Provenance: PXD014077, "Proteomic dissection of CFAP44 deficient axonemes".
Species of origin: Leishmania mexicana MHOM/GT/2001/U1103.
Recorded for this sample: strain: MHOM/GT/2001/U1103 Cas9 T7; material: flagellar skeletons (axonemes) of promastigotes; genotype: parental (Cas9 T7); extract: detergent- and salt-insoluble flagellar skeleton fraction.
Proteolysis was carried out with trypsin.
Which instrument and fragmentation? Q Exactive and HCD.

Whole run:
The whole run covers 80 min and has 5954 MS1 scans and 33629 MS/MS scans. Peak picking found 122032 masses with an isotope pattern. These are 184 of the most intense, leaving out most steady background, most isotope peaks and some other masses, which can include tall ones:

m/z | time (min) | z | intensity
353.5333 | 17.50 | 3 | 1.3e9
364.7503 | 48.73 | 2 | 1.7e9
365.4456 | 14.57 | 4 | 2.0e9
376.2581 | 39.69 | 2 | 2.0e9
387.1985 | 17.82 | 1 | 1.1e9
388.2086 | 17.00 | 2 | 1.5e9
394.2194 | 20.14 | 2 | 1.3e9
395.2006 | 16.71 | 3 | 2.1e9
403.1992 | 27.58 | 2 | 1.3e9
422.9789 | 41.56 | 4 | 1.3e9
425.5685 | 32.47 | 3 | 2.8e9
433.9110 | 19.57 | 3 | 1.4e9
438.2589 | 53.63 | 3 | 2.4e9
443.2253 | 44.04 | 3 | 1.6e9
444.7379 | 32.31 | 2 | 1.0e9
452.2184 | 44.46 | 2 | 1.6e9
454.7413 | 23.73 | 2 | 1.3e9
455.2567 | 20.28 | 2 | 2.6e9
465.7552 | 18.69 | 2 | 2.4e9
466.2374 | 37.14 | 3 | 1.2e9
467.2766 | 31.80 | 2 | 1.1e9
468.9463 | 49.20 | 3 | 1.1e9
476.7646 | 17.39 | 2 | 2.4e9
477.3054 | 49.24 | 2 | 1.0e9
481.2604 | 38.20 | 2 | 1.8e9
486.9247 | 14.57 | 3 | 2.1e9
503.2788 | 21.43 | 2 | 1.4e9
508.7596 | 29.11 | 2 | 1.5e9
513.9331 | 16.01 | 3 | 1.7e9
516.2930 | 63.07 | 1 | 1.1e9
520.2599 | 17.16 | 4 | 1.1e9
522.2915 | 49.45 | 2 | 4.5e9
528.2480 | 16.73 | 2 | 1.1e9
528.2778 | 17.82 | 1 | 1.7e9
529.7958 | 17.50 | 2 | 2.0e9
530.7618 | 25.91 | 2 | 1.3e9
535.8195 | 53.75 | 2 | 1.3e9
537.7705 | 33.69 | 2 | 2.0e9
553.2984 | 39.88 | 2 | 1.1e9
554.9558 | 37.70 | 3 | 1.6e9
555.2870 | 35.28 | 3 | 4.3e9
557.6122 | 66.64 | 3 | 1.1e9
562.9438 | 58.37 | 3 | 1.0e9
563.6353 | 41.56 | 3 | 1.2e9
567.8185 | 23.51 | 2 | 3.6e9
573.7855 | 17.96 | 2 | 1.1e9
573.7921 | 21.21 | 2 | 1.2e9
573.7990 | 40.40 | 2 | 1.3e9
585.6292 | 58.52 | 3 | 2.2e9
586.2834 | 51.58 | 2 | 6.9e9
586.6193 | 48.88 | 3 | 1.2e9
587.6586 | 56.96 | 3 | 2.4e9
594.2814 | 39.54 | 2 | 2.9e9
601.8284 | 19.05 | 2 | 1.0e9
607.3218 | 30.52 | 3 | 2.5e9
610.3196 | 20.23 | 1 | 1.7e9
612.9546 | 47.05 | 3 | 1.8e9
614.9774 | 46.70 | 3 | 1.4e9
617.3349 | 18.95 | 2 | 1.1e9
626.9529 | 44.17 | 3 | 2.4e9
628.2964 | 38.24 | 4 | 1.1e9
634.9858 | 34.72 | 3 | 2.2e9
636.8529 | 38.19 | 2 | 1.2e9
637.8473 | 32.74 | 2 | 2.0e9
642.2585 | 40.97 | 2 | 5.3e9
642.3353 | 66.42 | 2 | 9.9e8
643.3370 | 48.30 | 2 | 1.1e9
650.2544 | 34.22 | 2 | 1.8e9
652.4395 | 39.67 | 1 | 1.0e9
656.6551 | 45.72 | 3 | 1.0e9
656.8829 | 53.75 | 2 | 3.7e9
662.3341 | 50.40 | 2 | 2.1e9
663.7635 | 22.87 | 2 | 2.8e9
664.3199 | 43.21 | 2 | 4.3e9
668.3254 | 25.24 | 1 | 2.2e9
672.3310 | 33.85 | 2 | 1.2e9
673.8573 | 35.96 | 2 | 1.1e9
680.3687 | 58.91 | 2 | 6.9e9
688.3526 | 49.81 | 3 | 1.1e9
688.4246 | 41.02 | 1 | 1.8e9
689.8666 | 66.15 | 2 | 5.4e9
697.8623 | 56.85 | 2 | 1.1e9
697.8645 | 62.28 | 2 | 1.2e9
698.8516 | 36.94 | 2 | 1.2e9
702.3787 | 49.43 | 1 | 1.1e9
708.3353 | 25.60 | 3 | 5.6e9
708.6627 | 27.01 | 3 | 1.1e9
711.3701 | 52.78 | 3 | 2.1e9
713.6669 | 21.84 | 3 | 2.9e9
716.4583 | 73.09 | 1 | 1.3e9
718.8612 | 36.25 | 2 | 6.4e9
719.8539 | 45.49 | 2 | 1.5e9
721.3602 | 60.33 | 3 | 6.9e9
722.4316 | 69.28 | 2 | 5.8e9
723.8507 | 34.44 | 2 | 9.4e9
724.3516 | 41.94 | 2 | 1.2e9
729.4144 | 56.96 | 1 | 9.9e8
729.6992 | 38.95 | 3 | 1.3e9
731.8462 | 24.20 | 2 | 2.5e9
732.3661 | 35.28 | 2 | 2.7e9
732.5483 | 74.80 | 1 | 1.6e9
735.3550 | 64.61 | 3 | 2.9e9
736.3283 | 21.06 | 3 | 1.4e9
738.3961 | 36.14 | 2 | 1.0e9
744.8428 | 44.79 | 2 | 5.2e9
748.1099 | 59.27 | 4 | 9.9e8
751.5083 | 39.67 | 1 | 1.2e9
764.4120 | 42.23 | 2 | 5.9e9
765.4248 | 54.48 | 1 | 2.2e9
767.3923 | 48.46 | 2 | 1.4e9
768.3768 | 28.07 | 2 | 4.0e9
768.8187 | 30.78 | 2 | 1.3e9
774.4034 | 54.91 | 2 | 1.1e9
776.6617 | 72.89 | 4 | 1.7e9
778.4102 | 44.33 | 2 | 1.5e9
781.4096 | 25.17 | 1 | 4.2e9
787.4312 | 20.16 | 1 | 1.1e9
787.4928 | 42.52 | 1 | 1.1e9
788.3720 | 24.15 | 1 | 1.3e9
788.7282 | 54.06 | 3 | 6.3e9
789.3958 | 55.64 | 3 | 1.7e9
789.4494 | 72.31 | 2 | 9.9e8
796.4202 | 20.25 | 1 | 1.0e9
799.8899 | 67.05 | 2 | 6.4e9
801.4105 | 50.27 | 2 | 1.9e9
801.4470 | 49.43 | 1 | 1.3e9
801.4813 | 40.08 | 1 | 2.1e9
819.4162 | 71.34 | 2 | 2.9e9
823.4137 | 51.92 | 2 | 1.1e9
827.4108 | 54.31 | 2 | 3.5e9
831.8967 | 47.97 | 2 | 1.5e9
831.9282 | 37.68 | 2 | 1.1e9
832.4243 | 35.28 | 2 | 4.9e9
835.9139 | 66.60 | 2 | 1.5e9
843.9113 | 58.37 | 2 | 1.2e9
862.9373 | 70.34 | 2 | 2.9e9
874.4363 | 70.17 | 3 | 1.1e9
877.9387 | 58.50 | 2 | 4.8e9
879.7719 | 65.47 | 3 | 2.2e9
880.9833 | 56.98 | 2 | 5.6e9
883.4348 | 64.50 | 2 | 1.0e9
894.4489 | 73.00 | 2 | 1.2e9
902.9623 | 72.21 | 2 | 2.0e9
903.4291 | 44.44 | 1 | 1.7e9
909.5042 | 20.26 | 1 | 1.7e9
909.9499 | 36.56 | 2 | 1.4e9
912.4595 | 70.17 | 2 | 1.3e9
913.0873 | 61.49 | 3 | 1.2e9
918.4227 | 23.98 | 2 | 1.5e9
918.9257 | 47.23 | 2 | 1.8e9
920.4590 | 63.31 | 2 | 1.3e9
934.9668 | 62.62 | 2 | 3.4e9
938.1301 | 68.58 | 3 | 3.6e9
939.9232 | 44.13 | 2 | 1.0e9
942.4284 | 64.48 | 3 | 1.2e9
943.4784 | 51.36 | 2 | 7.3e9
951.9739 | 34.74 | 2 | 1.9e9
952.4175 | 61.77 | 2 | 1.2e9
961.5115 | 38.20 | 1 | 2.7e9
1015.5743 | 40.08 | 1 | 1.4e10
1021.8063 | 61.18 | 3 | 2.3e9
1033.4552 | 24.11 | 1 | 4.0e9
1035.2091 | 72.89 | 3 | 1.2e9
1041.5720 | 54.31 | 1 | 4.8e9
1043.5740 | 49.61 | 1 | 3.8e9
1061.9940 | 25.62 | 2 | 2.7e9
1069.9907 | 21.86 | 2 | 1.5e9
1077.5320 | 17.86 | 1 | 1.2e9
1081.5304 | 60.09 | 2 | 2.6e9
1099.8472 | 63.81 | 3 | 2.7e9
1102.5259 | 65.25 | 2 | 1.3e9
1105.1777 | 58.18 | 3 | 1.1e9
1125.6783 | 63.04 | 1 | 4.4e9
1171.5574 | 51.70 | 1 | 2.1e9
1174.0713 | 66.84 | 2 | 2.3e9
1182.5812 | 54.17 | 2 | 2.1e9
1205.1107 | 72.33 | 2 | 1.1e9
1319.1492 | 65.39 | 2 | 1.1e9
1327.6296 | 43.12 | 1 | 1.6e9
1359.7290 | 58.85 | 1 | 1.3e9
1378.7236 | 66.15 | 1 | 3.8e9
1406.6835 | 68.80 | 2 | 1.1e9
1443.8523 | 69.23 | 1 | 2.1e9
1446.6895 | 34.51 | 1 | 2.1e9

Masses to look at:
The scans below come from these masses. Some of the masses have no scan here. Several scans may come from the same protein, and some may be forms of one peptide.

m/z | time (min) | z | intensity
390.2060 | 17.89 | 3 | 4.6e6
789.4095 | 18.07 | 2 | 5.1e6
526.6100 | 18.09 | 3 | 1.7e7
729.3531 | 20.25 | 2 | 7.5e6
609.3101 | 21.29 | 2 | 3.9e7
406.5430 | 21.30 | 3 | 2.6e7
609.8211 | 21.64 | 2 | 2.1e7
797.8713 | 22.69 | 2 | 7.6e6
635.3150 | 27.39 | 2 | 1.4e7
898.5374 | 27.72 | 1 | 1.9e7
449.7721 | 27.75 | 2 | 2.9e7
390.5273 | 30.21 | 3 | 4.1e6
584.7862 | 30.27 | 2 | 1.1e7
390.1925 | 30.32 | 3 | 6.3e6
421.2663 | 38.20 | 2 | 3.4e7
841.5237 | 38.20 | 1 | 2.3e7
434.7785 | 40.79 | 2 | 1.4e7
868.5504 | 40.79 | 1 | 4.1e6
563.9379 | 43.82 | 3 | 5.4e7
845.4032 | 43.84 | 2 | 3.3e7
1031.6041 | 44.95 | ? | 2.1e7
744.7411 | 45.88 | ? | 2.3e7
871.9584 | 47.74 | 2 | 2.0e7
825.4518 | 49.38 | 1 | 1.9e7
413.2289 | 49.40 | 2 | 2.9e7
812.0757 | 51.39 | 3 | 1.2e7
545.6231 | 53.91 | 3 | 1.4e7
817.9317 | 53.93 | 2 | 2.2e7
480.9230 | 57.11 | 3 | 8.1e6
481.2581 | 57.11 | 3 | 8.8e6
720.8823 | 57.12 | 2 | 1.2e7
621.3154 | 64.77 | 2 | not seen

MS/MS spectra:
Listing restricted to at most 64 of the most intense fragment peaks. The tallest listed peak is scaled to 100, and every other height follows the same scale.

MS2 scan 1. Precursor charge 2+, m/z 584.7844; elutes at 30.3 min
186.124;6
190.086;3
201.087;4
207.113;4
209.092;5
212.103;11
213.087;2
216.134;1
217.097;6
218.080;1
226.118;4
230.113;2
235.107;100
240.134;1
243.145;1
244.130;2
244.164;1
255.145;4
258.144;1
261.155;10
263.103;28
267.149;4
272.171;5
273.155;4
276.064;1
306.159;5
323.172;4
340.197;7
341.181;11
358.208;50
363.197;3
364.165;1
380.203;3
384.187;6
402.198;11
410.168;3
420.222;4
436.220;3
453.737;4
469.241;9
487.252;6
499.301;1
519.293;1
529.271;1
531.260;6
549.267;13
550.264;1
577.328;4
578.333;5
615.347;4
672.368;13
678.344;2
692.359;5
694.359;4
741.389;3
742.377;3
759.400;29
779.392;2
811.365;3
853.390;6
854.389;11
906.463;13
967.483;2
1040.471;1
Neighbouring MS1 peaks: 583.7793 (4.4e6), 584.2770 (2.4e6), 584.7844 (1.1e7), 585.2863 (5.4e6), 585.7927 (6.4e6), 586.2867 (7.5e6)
Fragment ions:
235.11	a2
358.21	y3
759.40	y7
263.10	b2
906.46	y8
672.37	y6
402.20	int. SGKE
212.10	int. PN
341.18	y3-NH3
261.16	y2
469.24	y4-H2O
340.20	y3-H2O
487.25	y4
186.12	int. GK
255.15	int. SGK-H2O
420.22	int. FSGK
273.16	int. SGK
615.35	y5
453.74	y8^2
742.38	y7-NH3
380.20	y7^2
410.17	b3
741.39	y7-H2O
811.37	b7
244.13	y2-NH3
258.14	int. KE
240.13	int. KE-H2O
243.15	y2-H2O
Candidate sequences: {"DFFSGKEPNK": "99%"}

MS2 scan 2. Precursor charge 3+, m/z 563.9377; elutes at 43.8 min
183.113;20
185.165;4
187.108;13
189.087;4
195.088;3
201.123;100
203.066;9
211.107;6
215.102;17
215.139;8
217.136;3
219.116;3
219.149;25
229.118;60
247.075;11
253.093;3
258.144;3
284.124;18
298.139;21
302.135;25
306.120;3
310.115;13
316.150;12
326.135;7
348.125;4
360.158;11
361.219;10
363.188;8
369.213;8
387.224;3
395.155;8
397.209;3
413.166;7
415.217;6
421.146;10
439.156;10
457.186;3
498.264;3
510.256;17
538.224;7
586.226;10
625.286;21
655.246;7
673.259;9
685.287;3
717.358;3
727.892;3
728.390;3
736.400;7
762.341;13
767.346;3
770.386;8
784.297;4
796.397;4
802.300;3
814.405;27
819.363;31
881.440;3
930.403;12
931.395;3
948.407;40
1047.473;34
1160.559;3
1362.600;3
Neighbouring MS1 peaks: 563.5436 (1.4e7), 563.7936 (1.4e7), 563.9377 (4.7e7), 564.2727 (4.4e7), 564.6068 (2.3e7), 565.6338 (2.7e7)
Fragment ions:
201.12	a2
229.12	b2
948.41	y8
1047.47	y9
819.36	y7
302.14	int. VDS
625.29	y5
298.14	int. DSL-H2O
284.12	int. VDS-H2O
510.26	y4
215.10	int. VD
187.11	int. VD-CO
762.34	y6
310.12	int. GHD
930.40	y8-H2O
316.15	int. DSL
439.16	int. EGHD
203.07	int. DS
363.19	y3
211.11	b2-H2O
415.22	int. VDSL
253.09	int. HD
258.14	y2-H2O
1160.56	y10
195.09	int. GH
457.19	int. GHDF
Candidate sequences: {"VEVDSLVEGHDFSEK": "98%"}

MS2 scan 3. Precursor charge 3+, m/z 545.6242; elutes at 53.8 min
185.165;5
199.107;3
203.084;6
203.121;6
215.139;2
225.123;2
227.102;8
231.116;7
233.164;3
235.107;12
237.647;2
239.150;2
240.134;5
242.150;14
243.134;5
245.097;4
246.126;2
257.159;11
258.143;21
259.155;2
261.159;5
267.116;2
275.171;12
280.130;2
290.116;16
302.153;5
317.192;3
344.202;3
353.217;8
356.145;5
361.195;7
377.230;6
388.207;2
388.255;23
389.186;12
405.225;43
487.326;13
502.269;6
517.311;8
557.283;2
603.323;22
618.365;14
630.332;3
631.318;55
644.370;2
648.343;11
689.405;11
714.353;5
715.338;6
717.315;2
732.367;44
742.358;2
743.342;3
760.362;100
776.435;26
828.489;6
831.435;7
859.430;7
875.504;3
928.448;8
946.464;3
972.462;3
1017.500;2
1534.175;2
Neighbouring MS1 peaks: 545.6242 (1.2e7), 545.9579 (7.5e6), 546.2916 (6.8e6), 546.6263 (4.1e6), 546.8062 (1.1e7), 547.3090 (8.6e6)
Fragment ions:
760.36	b6
631.32	b5
732.37	a6
405.23	b3
776.44	y7
388.26	y3
603.32	a5
258.14	y2-NH3
290.12	int. SAM
618.37	y5
242.15	int. LQ
487.33	y4
389.19	int. VSAM
275.17	y2
257.16	y2-H2O
689.41	y6
227.10	int. PE
928.45	b8-H2O
231.12	int. MV
859.43	b7
831.44	a7
377.23	a3
203.08	int. AM
203.12	int. MV-CO
302.15	int. AMV
356.15	int. PEE
344.20	int. MVL
875.50	y8
199.11	int. TP
946.46	b8
743.34	b6-NH3
1017.50	b9
742.36	b6-H2O
Candidate sequences: {"RFTPEEVSAMVLQK": "99%"}

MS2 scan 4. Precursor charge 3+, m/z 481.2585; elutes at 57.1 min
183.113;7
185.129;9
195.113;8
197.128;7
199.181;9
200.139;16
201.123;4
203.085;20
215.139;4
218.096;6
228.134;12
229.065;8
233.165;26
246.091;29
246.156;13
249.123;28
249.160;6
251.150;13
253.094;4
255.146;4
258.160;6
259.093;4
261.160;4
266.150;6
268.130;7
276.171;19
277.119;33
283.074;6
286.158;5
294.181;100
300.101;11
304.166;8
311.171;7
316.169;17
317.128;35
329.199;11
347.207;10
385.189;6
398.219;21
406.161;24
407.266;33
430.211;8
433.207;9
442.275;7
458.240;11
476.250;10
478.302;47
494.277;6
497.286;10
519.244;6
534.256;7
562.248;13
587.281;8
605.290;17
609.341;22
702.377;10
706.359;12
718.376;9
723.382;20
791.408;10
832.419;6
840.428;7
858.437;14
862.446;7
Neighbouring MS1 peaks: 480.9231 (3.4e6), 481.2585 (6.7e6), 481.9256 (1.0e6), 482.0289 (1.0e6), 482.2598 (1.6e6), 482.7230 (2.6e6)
Fragment ions:
294.18	y2
478.30	y4
317.13	int. NMA
407.27	y3
406.16	int. FEE
609.34	y5
723.38	y6
276.17	y2-H2O
605.29	b5
316.17	int. MAL
200.14	b2
706.36	y6-NH3
329.20	b3-H2O
458.24	b4-H2O
347.21	b3
476.25	b4
718.38	b6
430.21	int. LNMA
587.28	b5-H2O
183.11	b2-NH3
534.26	int. KFEE
832.42	b7
519.24	int. FEEL
Candidate sequences: {"AKFEELNMALFK as its M+1 isotope": "99%"}

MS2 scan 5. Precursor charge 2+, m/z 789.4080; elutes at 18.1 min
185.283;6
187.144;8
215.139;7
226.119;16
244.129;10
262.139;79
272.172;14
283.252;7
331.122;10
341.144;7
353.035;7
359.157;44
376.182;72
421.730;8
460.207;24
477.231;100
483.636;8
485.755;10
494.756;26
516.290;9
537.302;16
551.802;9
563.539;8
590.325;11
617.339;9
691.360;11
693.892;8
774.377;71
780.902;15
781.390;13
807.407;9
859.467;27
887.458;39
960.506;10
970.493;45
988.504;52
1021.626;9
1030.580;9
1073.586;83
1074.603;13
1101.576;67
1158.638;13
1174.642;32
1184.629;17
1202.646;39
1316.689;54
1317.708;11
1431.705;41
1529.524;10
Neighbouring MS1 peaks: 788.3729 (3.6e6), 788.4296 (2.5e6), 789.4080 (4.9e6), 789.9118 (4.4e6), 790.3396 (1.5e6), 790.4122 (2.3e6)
Fragment ions:
477.23	y4
262.14	y2
376.18	y3
774.38	b7
1101.58	b10
1316.69	b12
988.50	b9
970.49	b9-H2O
359.16	y3-NH3
1431.71	b13
1202.65	b11
887.46	b8
1174.64	a11
859.47	a8
494.76	b9^2
460.21	y4-NH3
1184.63	b11-H2O
780.90	precursor-NH3^2
691.36	y6
331.12	int. TND
244.13	y2-H2O
960.51	a9
485.76	b9-H2O^2
516.29	b5
187.14	int. IT-CO
215.14	int. IT
Candidate sequences: {"SSGKREEITITNDK": "99%"}

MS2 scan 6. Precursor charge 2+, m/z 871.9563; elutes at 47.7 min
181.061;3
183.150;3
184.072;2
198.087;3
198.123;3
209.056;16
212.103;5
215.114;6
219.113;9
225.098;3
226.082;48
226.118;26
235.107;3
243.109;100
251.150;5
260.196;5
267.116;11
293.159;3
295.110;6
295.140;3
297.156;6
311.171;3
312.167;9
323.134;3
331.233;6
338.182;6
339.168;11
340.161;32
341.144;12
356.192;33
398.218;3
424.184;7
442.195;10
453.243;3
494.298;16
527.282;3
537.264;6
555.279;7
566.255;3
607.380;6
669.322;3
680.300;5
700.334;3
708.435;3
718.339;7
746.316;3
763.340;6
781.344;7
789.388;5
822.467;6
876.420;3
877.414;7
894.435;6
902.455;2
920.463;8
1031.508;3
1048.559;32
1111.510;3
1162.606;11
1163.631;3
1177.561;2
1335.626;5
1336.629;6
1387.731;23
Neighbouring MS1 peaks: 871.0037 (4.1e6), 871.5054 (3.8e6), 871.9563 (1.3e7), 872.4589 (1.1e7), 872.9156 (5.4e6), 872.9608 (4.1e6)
Fragment ions:
243.11	b2
226.08	b2-NH3
356.19	b3
340.16	int. PQN
1048.56	y9
226.12	int. PQ
1387.73	y12
494.30	y4
341.14	int. NPE
339.17	b3-NH3
1162.61	y10
442.20	int. PENT
555.28	int. PENTI
718.34	int. PENTIY
331.23	y3
338.18	b3-H2O
215.11	a2
822.47	y7
607.38	y5
680.30	int. PQNPEN
212.10	int. NP
260.20	y2
323.13	int. NPE-H2O
198.12	int. PQ-CO
708.44	y6
225.10	b2-H2O
453.24	b4
235.11	int. YA
566.26	int. PQNPE
Candidate sequences: {"NQLPQNPENTIYAIK": "99%"}

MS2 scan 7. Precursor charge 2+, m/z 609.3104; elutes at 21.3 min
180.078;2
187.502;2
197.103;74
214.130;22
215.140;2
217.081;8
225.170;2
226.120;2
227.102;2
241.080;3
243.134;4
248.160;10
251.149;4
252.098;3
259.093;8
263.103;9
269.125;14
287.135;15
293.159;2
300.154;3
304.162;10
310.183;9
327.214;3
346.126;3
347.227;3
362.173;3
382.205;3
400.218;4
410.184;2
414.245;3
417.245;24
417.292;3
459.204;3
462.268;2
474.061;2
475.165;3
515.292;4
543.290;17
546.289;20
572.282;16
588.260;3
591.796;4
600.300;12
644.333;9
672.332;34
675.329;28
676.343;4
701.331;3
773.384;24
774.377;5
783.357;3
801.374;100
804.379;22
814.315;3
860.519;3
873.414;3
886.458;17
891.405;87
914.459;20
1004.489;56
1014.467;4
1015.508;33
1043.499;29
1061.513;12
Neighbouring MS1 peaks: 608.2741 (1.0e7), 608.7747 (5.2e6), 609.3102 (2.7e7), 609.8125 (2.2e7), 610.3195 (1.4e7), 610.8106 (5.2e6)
Fragment ions:
801.37	b7
891.41	y7
197.10	b2-NH3
1004.49	y8
672.33	b6
1015.51	a9
1043.50	b9
675.33	y5
773.38	a7
417.25	y3
214.13	b2
804.38	y6
914.46	b8
546.29	y4
886.46	a8
543.29	b5
572.28	y9-NH3^2
287.14	y2-NH3
600.30	precursor-H2O^2
304.16	y2
644.33	a6
217.08	int. SE
259.09	int. EE
400.22	y3-NH3
515.29	a5
243.13	int. EI
346.13	int. SEE
475.17	int. SEEE
783.36	b7-H2O
327.21	b3
241.08	int. EE-H2O
414.25	b4
215.14	int. EI-CO
Candidate sequences: {"GRLSEEEIER": "99%"}

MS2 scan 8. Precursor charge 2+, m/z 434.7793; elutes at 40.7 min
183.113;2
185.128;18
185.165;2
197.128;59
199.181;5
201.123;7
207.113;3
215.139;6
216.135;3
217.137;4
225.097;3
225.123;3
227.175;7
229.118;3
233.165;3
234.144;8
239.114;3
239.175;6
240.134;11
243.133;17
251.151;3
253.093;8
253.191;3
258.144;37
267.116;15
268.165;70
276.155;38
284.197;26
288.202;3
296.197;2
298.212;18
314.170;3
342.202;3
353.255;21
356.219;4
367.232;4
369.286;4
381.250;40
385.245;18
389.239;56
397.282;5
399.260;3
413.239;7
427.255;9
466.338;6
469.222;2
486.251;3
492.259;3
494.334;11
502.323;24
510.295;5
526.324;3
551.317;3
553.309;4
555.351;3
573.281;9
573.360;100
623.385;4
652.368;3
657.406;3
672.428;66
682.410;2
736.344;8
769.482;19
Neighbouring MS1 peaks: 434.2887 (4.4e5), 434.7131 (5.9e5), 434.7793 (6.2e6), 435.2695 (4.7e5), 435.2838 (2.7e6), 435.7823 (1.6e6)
Fragment ions:
573.36	y5
268.17	int. PVA
672.43	y6
197.13	b2
389.24	y3
381.25	int. PVAI
276.16	y2
258.14	y2-H2O
284.20	int. VAI
502.32	y4
769.48	y7
185.13	int. AI
298.21	int. AIL
385.25	y7^2
243.13	int. LE
494.33	int. PVAIL
427.26	int. AILE
227.18	int. IL
215.14	int. LE-CO
397.28	int. VAIL
199.18	int. IL-CO
367.23	b4
356.22	int. ILE
225.12	int. LE-H2O
555.35	y5-H2O
296.20	b3
Candidate sequences: {"VPVAILEK": "99%"}

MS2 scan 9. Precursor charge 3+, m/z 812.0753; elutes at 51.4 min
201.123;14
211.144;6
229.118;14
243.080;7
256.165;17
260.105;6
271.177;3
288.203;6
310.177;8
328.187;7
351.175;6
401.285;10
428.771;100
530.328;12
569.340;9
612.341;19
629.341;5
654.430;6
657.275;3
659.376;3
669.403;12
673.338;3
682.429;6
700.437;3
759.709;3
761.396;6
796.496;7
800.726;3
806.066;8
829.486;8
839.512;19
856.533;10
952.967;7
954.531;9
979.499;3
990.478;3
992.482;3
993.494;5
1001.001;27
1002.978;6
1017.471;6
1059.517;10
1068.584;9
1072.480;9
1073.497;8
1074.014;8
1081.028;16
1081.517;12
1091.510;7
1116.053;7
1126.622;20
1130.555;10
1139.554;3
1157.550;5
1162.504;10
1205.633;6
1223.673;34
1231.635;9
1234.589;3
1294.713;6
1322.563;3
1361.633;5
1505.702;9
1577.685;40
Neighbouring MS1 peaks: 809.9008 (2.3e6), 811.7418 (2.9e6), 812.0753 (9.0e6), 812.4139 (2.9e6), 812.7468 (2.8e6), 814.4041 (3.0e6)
Fragment ions: no assignments
Candidate sequences: no reliable match

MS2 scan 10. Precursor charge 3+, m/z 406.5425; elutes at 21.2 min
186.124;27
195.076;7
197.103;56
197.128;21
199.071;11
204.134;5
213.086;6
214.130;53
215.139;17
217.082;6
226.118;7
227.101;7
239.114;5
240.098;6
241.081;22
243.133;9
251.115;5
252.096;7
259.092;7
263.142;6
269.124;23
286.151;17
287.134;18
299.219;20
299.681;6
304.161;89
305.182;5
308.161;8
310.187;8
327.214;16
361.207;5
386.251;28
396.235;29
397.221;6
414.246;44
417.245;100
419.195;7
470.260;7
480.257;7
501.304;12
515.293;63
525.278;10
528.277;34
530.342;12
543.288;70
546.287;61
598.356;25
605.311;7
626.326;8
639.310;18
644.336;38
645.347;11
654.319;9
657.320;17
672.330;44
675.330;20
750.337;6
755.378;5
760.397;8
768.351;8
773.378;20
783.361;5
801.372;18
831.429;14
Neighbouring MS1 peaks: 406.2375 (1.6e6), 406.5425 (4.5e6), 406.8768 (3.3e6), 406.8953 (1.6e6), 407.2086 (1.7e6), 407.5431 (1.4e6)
The same neutral mass as scan 7, in a different charge state and at about the same time. Shared peaks include that scan's b4, b5, b6, b7, y2, y3, y4 and y5.
Fragment ions:
417.25	y3
304.16	y2
543.29	b5
515.29	a5
546.29	y4
197.10	b2-NH3
214.13	b2
672.33	b6
414.25	b4
644.34	a6
528.28	y4-H2O
396.24	b4-H2O
386.25	a4
241.08	int. EE-H2O
773.38	a7
675.33	y5
299.22	a3
287.13	y2-NH3
801.37	b7
657.32	y5-H2O
215.14	int. EI-CO
286.15	y2-H2O
327.21	b3
199.07	int. SE-H2O
525.28	b5-H2O
654.32	b6-H2O
243.13	int. EI
310.19	b3-NH3
259.09	int. EE
217.08	int. SE
263.14	b5-H2O^2
397.22	b4-NH3
783.36	b7-H2O
Candidate sequences: {"GRLSEEEIER": "99%"}

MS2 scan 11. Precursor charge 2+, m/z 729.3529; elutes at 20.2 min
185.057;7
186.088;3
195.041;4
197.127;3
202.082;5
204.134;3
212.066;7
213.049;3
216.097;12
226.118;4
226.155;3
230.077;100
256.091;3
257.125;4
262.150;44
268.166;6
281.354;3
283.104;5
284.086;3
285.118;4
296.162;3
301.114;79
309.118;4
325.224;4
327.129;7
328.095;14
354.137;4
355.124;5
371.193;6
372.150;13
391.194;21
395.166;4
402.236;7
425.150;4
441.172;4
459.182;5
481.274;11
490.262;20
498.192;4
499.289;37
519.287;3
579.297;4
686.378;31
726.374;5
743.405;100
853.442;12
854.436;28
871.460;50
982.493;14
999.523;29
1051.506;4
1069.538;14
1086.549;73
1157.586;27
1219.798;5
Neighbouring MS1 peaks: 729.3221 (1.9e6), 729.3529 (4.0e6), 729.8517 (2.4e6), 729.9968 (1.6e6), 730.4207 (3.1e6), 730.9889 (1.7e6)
Fragment ions:
743.41	y7
230.08	b2
301.11	b3
1086.55	y10
871.46	y8
262.15	y2
686.38	y6
999.52	y9
854.44	y8-NH3
1157.59	y11
391.19	y3
490.26	y4
982.49	y9-NH3
372.15	b4
216.10	int. SQ
853.44	y8-H2O
212.07	b2-H2O
726.37	y7-NH3
283.10	b3-H2O
202.08	a2
355.12	b4-NH3
459.18	b5
579.30	y11^2
257.13	int. QQ
354.14	b4-H2O
441.17	b5-H2O
213.05	b2-NH3
284.09	b3-NH3
197.13	int. PV
186.09	int. NA
Candidate sequences: {"DNAASQQGPVVESR": "99%"}

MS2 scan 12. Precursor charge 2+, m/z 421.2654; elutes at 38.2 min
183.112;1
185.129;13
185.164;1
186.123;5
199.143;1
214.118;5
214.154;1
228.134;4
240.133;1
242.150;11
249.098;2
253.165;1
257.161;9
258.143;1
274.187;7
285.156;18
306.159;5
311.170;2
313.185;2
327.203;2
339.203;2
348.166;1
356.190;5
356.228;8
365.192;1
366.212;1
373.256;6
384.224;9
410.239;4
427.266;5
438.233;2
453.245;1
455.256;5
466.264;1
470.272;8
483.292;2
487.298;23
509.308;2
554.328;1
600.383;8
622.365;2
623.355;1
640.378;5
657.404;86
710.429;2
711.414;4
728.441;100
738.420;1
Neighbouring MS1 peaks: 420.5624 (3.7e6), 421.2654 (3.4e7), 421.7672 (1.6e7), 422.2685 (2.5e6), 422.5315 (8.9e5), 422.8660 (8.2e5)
Fragment ions:
728.44	y7
657.40	y6
487.30	y4
285.16	int. GLN
185.13	b2
242.15	b3
257.16	y2-NH3
384.22	int. GLNV
356.23	y3-NH3
470.27	y4-NH3
600.38	y5
274.19	y2
373.26	y3
356.19	int. AGLN
214.12	int. NV
640.38	y6-NH3
186.12	int. NV-CO
228.13	int. LN
711.41	y7-NH3
327.20	int. LNV
313.19	int. NVV
214.15	a3
199.14	int. VV
Candidate sequences: {"IAGLNVVR": "99%"}

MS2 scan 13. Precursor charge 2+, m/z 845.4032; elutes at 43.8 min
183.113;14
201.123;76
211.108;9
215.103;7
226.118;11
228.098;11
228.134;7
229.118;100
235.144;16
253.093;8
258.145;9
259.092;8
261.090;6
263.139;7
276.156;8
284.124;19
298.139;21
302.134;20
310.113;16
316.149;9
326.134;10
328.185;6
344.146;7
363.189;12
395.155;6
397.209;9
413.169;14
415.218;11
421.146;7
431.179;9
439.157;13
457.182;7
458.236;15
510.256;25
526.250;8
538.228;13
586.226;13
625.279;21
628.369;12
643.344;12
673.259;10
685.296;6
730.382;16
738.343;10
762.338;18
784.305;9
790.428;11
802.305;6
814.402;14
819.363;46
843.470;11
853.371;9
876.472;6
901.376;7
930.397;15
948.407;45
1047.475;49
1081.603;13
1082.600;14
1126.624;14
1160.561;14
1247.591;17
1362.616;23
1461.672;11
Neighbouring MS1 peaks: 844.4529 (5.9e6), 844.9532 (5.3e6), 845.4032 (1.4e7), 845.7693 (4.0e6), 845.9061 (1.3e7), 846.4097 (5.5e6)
Same neutral mass as scan 2, at another charge and at about the same time. Recurring here: scan 2's y3, y4, y5, y6, y7, y8, y9 and y10.
Fragment ions:
229.12	b2
201.12	a2
1047.48	y9
819.36	y7
948.41	y8
510.26	y4
1362.62	y12
625.28	y5
298.14	int. DSL-H2O
302.13	int. VDS
284.12	int. VDS-H2O
762.34	y6
1247.59	y11
310.11	int. GHD
930.40	y8-H2O
1160.56	y10
439.16	int. EGHD
363.19	y3
415.22	int. VDSL
326.13	int. EVD-H2O
211.11	b2-H2O
431.18	int. EVDS
258.15	y2-H2O
316.15	int. DSL
253.09	int. HD
276.16	y2
344.15	int. EVD
457.18	int. GHDF
215.10	int. VD
328.19	b3
Candidate sequences: {"VEVDSLVEGHDFSEK": "99%"}

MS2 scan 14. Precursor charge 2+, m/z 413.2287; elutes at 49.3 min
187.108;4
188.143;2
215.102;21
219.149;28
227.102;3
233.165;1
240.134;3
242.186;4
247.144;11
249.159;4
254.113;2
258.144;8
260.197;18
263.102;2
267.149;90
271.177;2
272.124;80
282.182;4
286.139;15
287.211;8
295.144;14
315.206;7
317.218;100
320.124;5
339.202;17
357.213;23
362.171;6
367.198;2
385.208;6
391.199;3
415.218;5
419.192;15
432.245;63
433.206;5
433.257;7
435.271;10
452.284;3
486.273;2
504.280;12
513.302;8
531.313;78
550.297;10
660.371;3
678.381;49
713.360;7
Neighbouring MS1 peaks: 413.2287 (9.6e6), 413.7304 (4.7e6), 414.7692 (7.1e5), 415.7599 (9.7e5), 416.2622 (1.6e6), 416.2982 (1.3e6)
Fragment ions:
317.22	y3
267.15	a2
272.12	int. VDG
531.31	y5
432.25	y4
678.38	y6
219.15	int. FV-CO
215.10	int. VD
260.20	y2
419.19	int. FVDG
286.14	int. DGL
295.14	b2
247.14	int. FV
513.30	y5-H2O
362.17	int. FVD
385.21	int. VDGL
415.22	y4-NH3
187.11	int. VD-CO
242.19	y2-H2O
660.37	y6-H2O
Candidate sequences: {"FFVDGLK": "99%"}

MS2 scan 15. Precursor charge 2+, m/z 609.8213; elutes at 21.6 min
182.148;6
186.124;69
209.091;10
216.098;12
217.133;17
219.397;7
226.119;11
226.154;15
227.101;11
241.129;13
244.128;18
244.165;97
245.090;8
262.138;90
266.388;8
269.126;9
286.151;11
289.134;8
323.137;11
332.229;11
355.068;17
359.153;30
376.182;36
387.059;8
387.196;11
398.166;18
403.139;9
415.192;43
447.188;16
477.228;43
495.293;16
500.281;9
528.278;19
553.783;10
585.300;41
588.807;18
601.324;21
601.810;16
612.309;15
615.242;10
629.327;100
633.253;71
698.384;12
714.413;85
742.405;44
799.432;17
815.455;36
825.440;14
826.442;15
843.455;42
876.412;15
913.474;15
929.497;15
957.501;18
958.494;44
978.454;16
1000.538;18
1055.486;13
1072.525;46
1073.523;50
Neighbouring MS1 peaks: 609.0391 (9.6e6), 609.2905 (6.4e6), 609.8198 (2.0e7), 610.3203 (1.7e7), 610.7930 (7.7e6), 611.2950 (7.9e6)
Compared with scan 5, this peptide measures about 359.17 Da lighter. The peaks in common include scan 5's y2, y3 and y4. Moved by the same mass: scan 5's b7 to 415.19 (b3 here), b8 to 528.28 (b4 here), b9 to 629.33 (b5 here), b10 to 742.41 (b6 here), b11 to 843.46 (b7 here).
Fragment ions:
629.33	b5
262.14	y2
714.41	a6
1073.52	b9 M+1
1072.53	b9
742.41	b6
477.23	y4
415.19	b3
843.46	b7
376.18	y3
815.46	a7
359.15	y3-NH3
528.28	b4
398.17	b3-NH3
957.50	b8
244.13	y2-H2O
929.50	a8
612.31	b5-NH3
826.44	b7-NH3
825.44	b7-H2O
1055.49	b9-NH3
216.10	int. TN
387.20	a3
286.15	b2
500.28	a4
269.13	b2-NH3
Candidate sequences: {"REEITITNDK": "99%"}

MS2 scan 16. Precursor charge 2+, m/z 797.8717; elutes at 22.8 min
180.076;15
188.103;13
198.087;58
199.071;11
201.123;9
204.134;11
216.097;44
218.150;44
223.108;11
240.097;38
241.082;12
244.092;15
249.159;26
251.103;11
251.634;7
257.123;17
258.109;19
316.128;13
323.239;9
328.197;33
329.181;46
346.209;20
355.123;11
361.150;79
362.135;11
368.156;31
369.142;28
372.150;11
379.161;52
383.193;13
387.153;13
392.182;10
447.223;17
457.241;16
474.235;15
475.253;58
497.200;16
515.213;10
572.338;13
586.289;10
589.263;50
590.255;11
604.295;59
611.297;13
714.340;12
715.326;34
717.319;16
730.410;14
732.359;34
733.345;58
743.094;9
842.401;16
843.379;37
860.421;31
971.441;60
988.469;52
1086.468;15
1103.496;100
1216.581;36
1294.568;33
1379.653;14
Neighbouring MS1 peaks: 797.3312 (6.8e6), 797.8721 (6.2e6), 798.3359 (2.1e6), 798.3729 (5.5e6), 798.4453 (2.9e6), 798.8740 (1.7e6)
Fragment ions:
1103.50	y9
361.15	b3-H2O
971.44	y8-NH3
604.30	y5
475.25	y4
198.09	b2-H2O
988.47	y8
379.16	b3
589.26	b5-H2O
329.18	y3-NH3
216.10	b2
218.15	y2
240.10	int. QE-H2O
843.38	y7-NH3
1216.58	y10
715.33	y6-NH3
732.36	y6
328.20	y3-H2O
860.42	y7
369.14	int. QEE-H2O
346.21	y3
258.11	int. QE
257.12	int. QQ
717.32	b6-H2O
842.40	y7-H2O
457.24	y4-H2O
474.24	b4-H2O
1086.47	y9-NH3
244.09	int. DQ
1379.65	y11
188.10	a2
387.15	int. QEE
714.34	y6-H2O
590.26	b5-NH3
199.07	b2-NH3
372.15	int. DQQ
223.11	int. SY-CO
251.10	int. SY
362.14	b3-NH3
515.21	int. QQEE
392.18	int. YLD
586.29	y5-H2O
201.12	y2-NH3
Candidate sequences: {"QSYLDQQQEEQAK": "99%"}

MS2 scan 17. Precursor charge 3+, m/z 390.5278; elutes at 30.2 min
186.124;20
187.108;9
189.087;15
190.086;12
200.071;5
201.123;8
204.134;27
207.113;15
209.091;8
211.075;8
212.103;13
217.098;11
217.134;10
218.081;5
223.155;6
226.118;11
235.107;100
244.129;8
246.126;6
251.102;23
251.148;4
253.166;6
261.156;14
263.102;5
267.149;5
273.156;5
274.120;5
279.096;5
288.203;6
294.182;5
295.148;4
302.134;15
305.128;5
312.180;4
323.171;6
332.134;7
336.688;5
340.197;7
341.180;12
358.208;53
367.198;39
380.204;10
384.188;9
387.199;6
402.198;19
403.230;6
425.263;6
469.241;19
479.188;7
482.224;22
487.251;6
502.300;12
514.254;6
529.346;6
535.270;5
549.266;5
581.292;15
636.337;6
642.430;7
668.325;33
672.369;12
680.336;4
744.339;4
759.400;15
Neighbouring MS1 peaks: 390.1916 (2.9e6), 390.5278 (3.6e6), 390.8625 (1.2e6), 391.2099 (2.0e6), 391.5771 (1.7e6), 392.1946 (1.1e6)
Fragment ions:
235.11	a2
358.21	y3
469.24	y4-H2O
402.20	int. SGKE
759.40	y7
261.16	y2
672.37	y6
341.18	y3-NH3
380.20	y7^2
384.19	precursor-H2O^3
244.13	y4^2
479.19	b4-H2O
340.20	y3-H2O
487.25	y4
273.16	int. SGK
263.10	b2
336.69	y6^2
Candidate sequences: {"DFFSGKEPNK as its M+1 isotope": "99%"}

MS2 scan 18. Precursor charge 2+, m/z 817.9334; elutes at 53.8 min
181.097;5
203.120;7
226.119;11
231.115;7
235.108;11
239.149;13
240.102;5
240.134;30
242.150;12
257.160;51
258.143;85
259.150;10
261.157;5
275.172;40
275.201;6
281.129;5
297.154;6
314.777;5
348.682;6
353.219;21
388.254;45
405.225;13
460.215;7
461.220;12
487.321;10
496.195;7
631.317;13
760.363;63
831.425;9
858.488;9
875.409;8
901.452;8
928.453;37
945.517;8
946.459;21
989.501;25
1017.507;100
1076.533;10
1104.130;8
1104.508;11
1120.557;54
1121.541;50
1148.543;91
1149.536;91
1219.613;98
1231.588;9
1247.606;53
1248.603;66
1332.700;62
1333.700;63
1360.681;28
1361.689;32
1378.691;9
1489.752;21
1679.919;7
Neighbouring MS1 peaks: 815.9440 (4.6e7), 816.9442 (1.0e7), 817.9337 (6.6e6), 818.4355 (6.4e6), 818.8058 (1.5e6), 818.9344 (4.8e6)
Same neutral mass as scan 3, in a different charge state and at about the same time. The peaks in common include scan 3's b3, b5, b6, b8, b9, y2, y3 and y4.
Fragment ions:
1017.51	b9
1219.61	a11
1148.54	b10
258.14	y2-NH3
1248.60	b11 M+1
1333.70	a12 M+1
760.36	b6
1332.70	a12
1247.61	b11
257.16	y2-H2O
388.25	y3
275.17	y2
928.45	b8-H2O
1361.69	b12 M+1
1360.68	b12
989.50	a9
946.46	b8
631.32	b5
405.23	b3
242.15	int. LQ
487.32	y4
858.49	y8-NH3
231.12	int. MV
203.12	int. MV-CO
Candidate sequences: {"RFTPEEVSAMVLQK": "99%"}

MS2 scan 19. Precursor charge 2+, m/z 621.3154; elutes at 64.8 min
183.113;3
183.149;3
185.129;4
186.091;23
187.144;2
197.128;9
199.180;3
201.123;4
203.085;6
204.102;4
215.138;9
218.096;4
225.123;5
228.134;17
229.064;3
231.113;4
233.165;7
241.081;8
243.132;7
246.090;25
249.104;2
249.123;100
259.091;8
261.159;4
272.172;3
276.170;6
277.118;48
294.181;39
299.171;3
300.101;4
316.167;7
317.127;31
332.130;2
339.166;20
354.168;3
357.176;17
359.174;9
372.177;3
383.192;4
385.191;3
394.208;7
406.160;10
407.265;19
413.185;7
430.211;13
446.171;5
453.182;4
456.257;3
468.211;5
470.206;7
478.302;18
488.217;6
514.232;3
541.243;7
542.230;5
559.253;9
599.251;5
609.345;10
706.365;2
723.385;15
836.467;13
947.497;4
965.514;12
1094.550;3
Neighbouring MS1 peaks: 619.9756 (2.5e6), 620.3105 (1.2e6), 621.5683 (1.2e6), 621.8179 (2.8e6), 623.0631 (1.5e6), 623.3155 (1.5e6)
Fragment ions:
249.12	a2
277.12	b2
294.18	y2
317.13	int. NMA
246.09	int. NM
339.17	int. ELN-H2O
407.27	y3
478.30	y4
357.18	int. ELN
228.13	int. LN
723.39	y6
430.21	int. LNMA
836.47	y7
965.51	y8
609.35	y5
406.16	b3
215.14	int. EL-CO
359.17	int. LNM
241.08	int. EE-H2O
259.09	int. EE
233.17	int. LF-CO
243.13	int. EL
316.17	int. MAL
276.17	y2-H2O
488.22	int. ELNM
203.09	int. MA
225.12	int. EL-H2O
218.10	int. NM-CO
185.13	int. AL
947.50	y8-H2O
261.16	int. LF
354.17	int. EEL-H2O
372.18	int. EEL
1094.55	y9
706.37	y6-NH3
Candidate sequences: {"FEELNMALFK": "99%"}

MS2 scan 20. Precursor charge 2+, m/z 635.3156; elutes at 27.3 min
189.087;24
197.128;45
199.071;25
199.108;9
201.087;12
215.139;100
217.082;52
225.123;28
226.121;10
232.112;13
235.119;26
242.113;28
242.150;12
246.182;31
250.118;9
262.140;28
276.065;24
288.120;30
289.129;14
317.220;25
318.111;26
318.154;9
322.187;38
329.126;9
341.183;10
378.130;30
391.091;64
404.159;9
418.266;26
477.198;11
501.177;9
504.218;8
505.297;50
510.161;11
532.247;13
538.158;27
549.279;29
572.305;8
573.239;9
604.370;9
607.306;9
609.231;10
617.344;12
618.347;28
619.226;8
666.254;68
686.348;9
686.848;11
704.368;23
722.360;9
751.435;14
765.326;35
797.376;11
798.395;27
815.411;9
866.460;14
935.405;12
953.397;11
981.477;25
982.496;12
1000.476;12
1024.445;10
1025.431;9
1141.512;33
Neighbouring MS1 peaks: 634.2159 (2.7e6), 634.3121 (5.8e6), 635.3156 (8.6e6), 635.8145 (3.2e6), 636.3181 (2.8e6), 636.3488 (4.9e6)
Fragment ions:
666.25	b5
391.09	int. C[Carbamidomethyl]DD
505.30	y5
765.33	b6
1141.51	y10
246.18	y2
378.13	int. DDF
538.16	int. C[Carbamidomethyl]DDF
418.27	y4
317.22	y3
981.48	y9
751.44	y7
866.46	y8
289.13	b2
935.41	b8-H2O
477.20	b8^2
953.40	b8
1024.45	b9
404.16	b3
501.18	b4-H2O
604.37	y6
504.22	b9-NH3^2
Candidate sequences: {"KC[Carbamidomethyl]DDFVSTAVK": "90%"}

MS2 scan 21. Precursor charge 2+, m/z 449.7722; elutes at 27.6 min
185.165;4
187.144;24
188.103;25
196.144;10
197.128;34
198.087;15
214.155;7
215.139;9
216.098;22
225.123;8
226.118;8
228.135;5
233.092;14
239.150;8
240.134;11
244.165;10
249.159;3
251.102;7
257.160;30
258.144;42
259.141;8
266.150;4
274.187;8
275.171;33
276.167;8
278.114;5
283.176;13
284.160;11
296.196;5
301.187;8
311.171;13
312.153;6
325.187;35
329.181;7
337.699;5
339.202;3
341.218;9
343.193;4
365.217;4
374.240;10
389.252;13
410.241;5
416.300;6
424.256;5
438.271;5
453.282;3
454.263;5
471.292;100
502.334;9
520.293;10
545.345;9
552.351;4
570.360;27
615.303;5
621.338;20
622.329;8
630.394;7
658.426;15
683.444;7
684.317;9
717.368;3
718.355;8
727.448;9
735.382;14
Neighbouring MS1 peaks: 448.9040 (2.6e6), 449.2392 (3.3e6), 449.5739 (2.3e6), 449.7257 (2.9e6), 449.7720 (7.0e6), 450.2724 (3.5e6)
Fragment ions:
471.29	y4
258.14	y2-NH3
325.19	int. PVQ
197.13	int. VP
275.17	y2
257.16	y2-H2O
570.36	y5
188.10	a2
187.14	int. TL-CO
216.10	b2
198.09	b2-H2O
311.17	b3-H2O
374.24	y3
215.14	int. TL
301.19	a3
329.18	b3
683.44	y6
312.15	b3-NH3
454.26	y4-NH3
410.24	b4-H2O
296.20	int. VPV
424.26	int. VPVQ
228.14	int. VQ
453.28	y4-H2O
Candidate sequences: {"NTLVPVQK": "99%"}

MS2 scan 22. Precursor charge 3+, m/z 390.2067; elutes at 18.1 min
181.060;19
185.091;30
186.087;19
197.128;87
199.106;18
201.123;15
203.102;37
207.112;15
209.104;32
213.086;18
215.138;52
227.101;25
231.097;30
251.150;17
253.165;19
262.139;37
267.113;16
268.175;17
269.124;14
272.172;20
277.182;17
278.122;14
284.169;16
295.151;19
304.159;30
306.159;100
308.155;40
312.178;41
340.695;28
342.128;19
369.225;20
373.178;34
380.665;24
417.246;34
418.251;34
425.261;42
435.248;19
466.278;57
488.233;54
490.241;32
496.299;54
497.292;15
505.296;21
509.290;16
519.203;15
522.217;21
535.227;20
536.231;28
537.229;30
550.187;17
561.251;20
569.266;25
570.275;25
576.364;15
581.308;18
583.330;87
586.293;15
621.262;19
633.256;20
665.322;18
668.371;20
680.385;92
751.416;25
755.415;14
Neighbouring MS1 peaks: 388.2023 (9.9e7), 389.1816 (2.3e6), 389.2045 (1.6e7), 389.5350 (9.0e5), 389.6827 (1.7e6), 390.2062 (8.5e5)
Fragment ions:
680.39	y6
583.33	y5
488.23	b10-NH3^2
496.30	y4
425.26	y3
312.18	y2
340.70	y6^2
751.42	y7
295.15	y2-NH3
186.09	b2
269.12	b3-H2O
Candidate sequences: {"ANTEAPSALHR as its M+2 isotope": "99%"}

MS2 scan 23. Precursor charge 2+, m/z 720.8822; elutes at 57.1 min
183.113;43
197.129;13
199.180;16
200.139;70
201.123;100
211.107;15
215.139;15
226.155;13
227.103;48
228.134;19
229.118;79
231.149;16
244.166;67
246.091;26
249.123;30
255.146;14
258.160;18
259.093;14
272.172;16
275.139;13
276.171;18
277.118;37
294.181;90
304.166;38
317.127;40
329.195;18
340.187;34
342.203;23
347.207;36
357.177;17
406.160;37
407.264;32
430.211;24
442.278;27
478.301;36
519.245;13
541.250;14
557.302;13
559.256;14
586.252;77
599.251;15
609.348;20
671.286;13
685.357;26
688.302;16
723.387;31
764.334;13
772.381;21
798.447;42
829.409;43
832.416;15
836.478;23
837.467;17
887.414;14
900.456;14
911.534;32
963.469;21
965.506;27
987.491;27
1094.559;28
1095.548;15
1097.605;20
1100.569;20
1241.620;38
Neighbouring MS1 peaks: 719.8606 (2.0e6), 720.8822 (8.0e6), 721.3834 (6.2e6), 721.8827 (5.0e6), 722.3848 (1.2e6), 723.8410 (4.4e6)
Against scan 19, this peptide measures about 199.13 Da heavier. Recurring here: that scan's y2, y3, y4, y5, y6, y7, y8 and y9.
Fragment ions:
294.18	y2
200.14	b2
183.11	b2-NH3
317.13	int. NMA
1241.62	y10
406.16	int. FEE
347.21	b3
478.30	y4
407.26	y3
723.39	y6
1094.56	y9
965.51	y8
685.36	y11^2
430.21	int. LNMA
836.48	y7
963.47	b8
609.35	y5
276.17	y2-H2O
329.20	b3-H2O
357.18	int. ELN
832.42	b7
519.25	int. FEEL
Candidate sequences: {"AKFEELNMALFK": "99%"}
Further peaks fit a co-eluting peptide: QSEWLIQDVAPR/2 at m/z 721.38, with y2 272.17, y4 442.28, y5 557.30, y7 798.45, y8 911.53, y9 1097.61

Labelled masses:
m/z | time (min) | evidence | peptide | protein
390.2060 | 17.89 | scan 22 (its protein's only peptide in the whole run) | ANTEAPSALHR as its M+2 isotope | ATP-dependent RNA helicase (E9AWL4) (rests on one peptide)
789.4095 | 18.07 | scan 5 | SSGKREEITITNDK | Glucose-regulated protein 78 (E9AZT9)
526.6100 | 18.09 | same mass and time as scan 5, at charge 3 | SSGKREEITITNDK | Glucose-regulated protein 78 (E9AZT9)
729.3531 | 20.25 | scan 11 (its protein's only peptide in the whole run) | DNAASQQGPVVESR | ATP-dependent RNA helicase (E9AWL4) (rests on one peptide)
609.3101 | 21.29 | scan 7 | GRLSEEEIER | Glucose-regulated protein 78 (E9AZT9)
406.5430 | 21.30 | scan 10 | GRLSEEEIER | Glucose-regulated protein 78 (E9AZT9)
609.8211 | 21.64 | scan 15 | REEITITNDK | Glucose-regulated protein 78 (E9AZT9)
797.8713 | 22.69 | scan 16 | QSYLDQQQEEQAK | Uncharacterized protein (E9AQL0)
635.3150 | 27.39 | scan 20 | KC[Carbamidomethyl]DDFVSTAVK | Uncharacterized protein (E9AQL0)
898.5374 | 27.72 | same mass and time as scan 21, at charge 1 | NTLVPVQK | Glucose-regulated protein 78 (E9AZT9)
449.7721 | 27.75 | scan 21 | NTLVPVQK | Glucose-regulated protein 78 (E9AZT9)
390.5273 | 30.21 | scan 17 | DFFSGKEPNK as its M+1 isotope | Glucose-regulated protein 78 (E9AZT9)
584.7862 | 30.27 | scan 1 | DFFSGKEPNK | Glucose-regulated protein 78 (E9AZT9)
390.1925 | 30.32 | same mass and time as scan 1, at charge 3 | DFFSGKEPNK | Glucose-regulated protein 78 (E9AZT9)
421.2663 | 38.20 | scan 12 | IAGLNVVR | Glucose-regulated protein 78 (E9AZT9)
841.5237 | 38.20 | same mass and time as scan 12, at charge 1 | IAGLNVVR | Glucose-regulated protein 78 (E9AZT9)
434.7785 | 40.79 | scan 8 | VPVAILEK | Uncharacterized protein (E9AQL0)
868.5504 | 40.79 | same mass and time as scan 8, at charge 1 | VPVAILEK | Uncharacterized protein (E9AQL0)
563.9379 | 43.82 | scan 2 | VEVDSLVEGHDFSEK | Glucose-regulated protein 78 (E9AZT9)
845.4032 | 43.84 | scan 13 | VEVDSLVEGHDFSEK | Glucose-regulated protein 78 (E9AZT9)
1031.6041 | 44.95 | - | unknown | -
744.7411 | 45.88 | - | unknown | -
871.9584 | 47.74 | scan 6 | NQLPQNPENTIYAIK | Glucose-regulated protein 78 (E9AZT9)
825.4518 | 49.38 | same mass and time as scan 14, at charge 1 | FFVDGLK | Glucose-regulated protein 78 (E9AZT9)
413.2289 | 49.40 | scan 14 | FFVDGLK | Glucose-regulated protein 78 (E9AZT9)
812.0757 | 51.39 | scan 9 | unknown | -
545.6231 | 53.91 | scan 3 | RFTPEEVSAMVLQK | Glucose-regulated protein 78 (E9AZT9)
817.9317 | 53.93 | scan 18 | RFTPEEVSAMVLQK | Glucose-regulated protein 78 (E9AZT9)
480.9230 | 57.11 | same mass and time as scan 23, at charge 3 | AKFEELNMALFK | Glucose-regulated protein 78 (E9AZT9)
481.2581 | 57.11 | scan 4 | AKFEELNMALFK as its M+1 isotope | Glucose-regulated protein 78 (E9AZT9)
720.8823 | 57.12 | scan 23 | AKFEELNMALFK | Glucose-regulated protein 78 (E9AZT9)
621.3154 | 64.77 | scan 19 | FEELNMALFK | Glucose-regulated protein 78 (E9AZT9)

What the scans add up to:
- Scans 1, 2, 3, 4, 5, 6, 7, 10, 12, 13, 14, 15, 17, 18, 19, 21 and 23: 12 peptides of Glucose-regulated protein 78 (LMXM_28_1200, E9AZT9). These scans cover residues 88-102, 145-158, 196-203, 270-276, 312-326, 330-349, 382-391 and 523-546 of its 658 residues.
- Scans 8, 16 and 20: 3 peptides of Uncharacterized protein (LMXM_16_0520, E9AQL0). These scans cover residues 55-62, 174-186 and 193-203 of its 328 residues.
- Scans 11 and 22: 2 peptides of ATP-dependent RNA helicase (LMXM_24_0250, E9AWL4). These scans cover residues 236-249 and 390-400 of its 605 residues.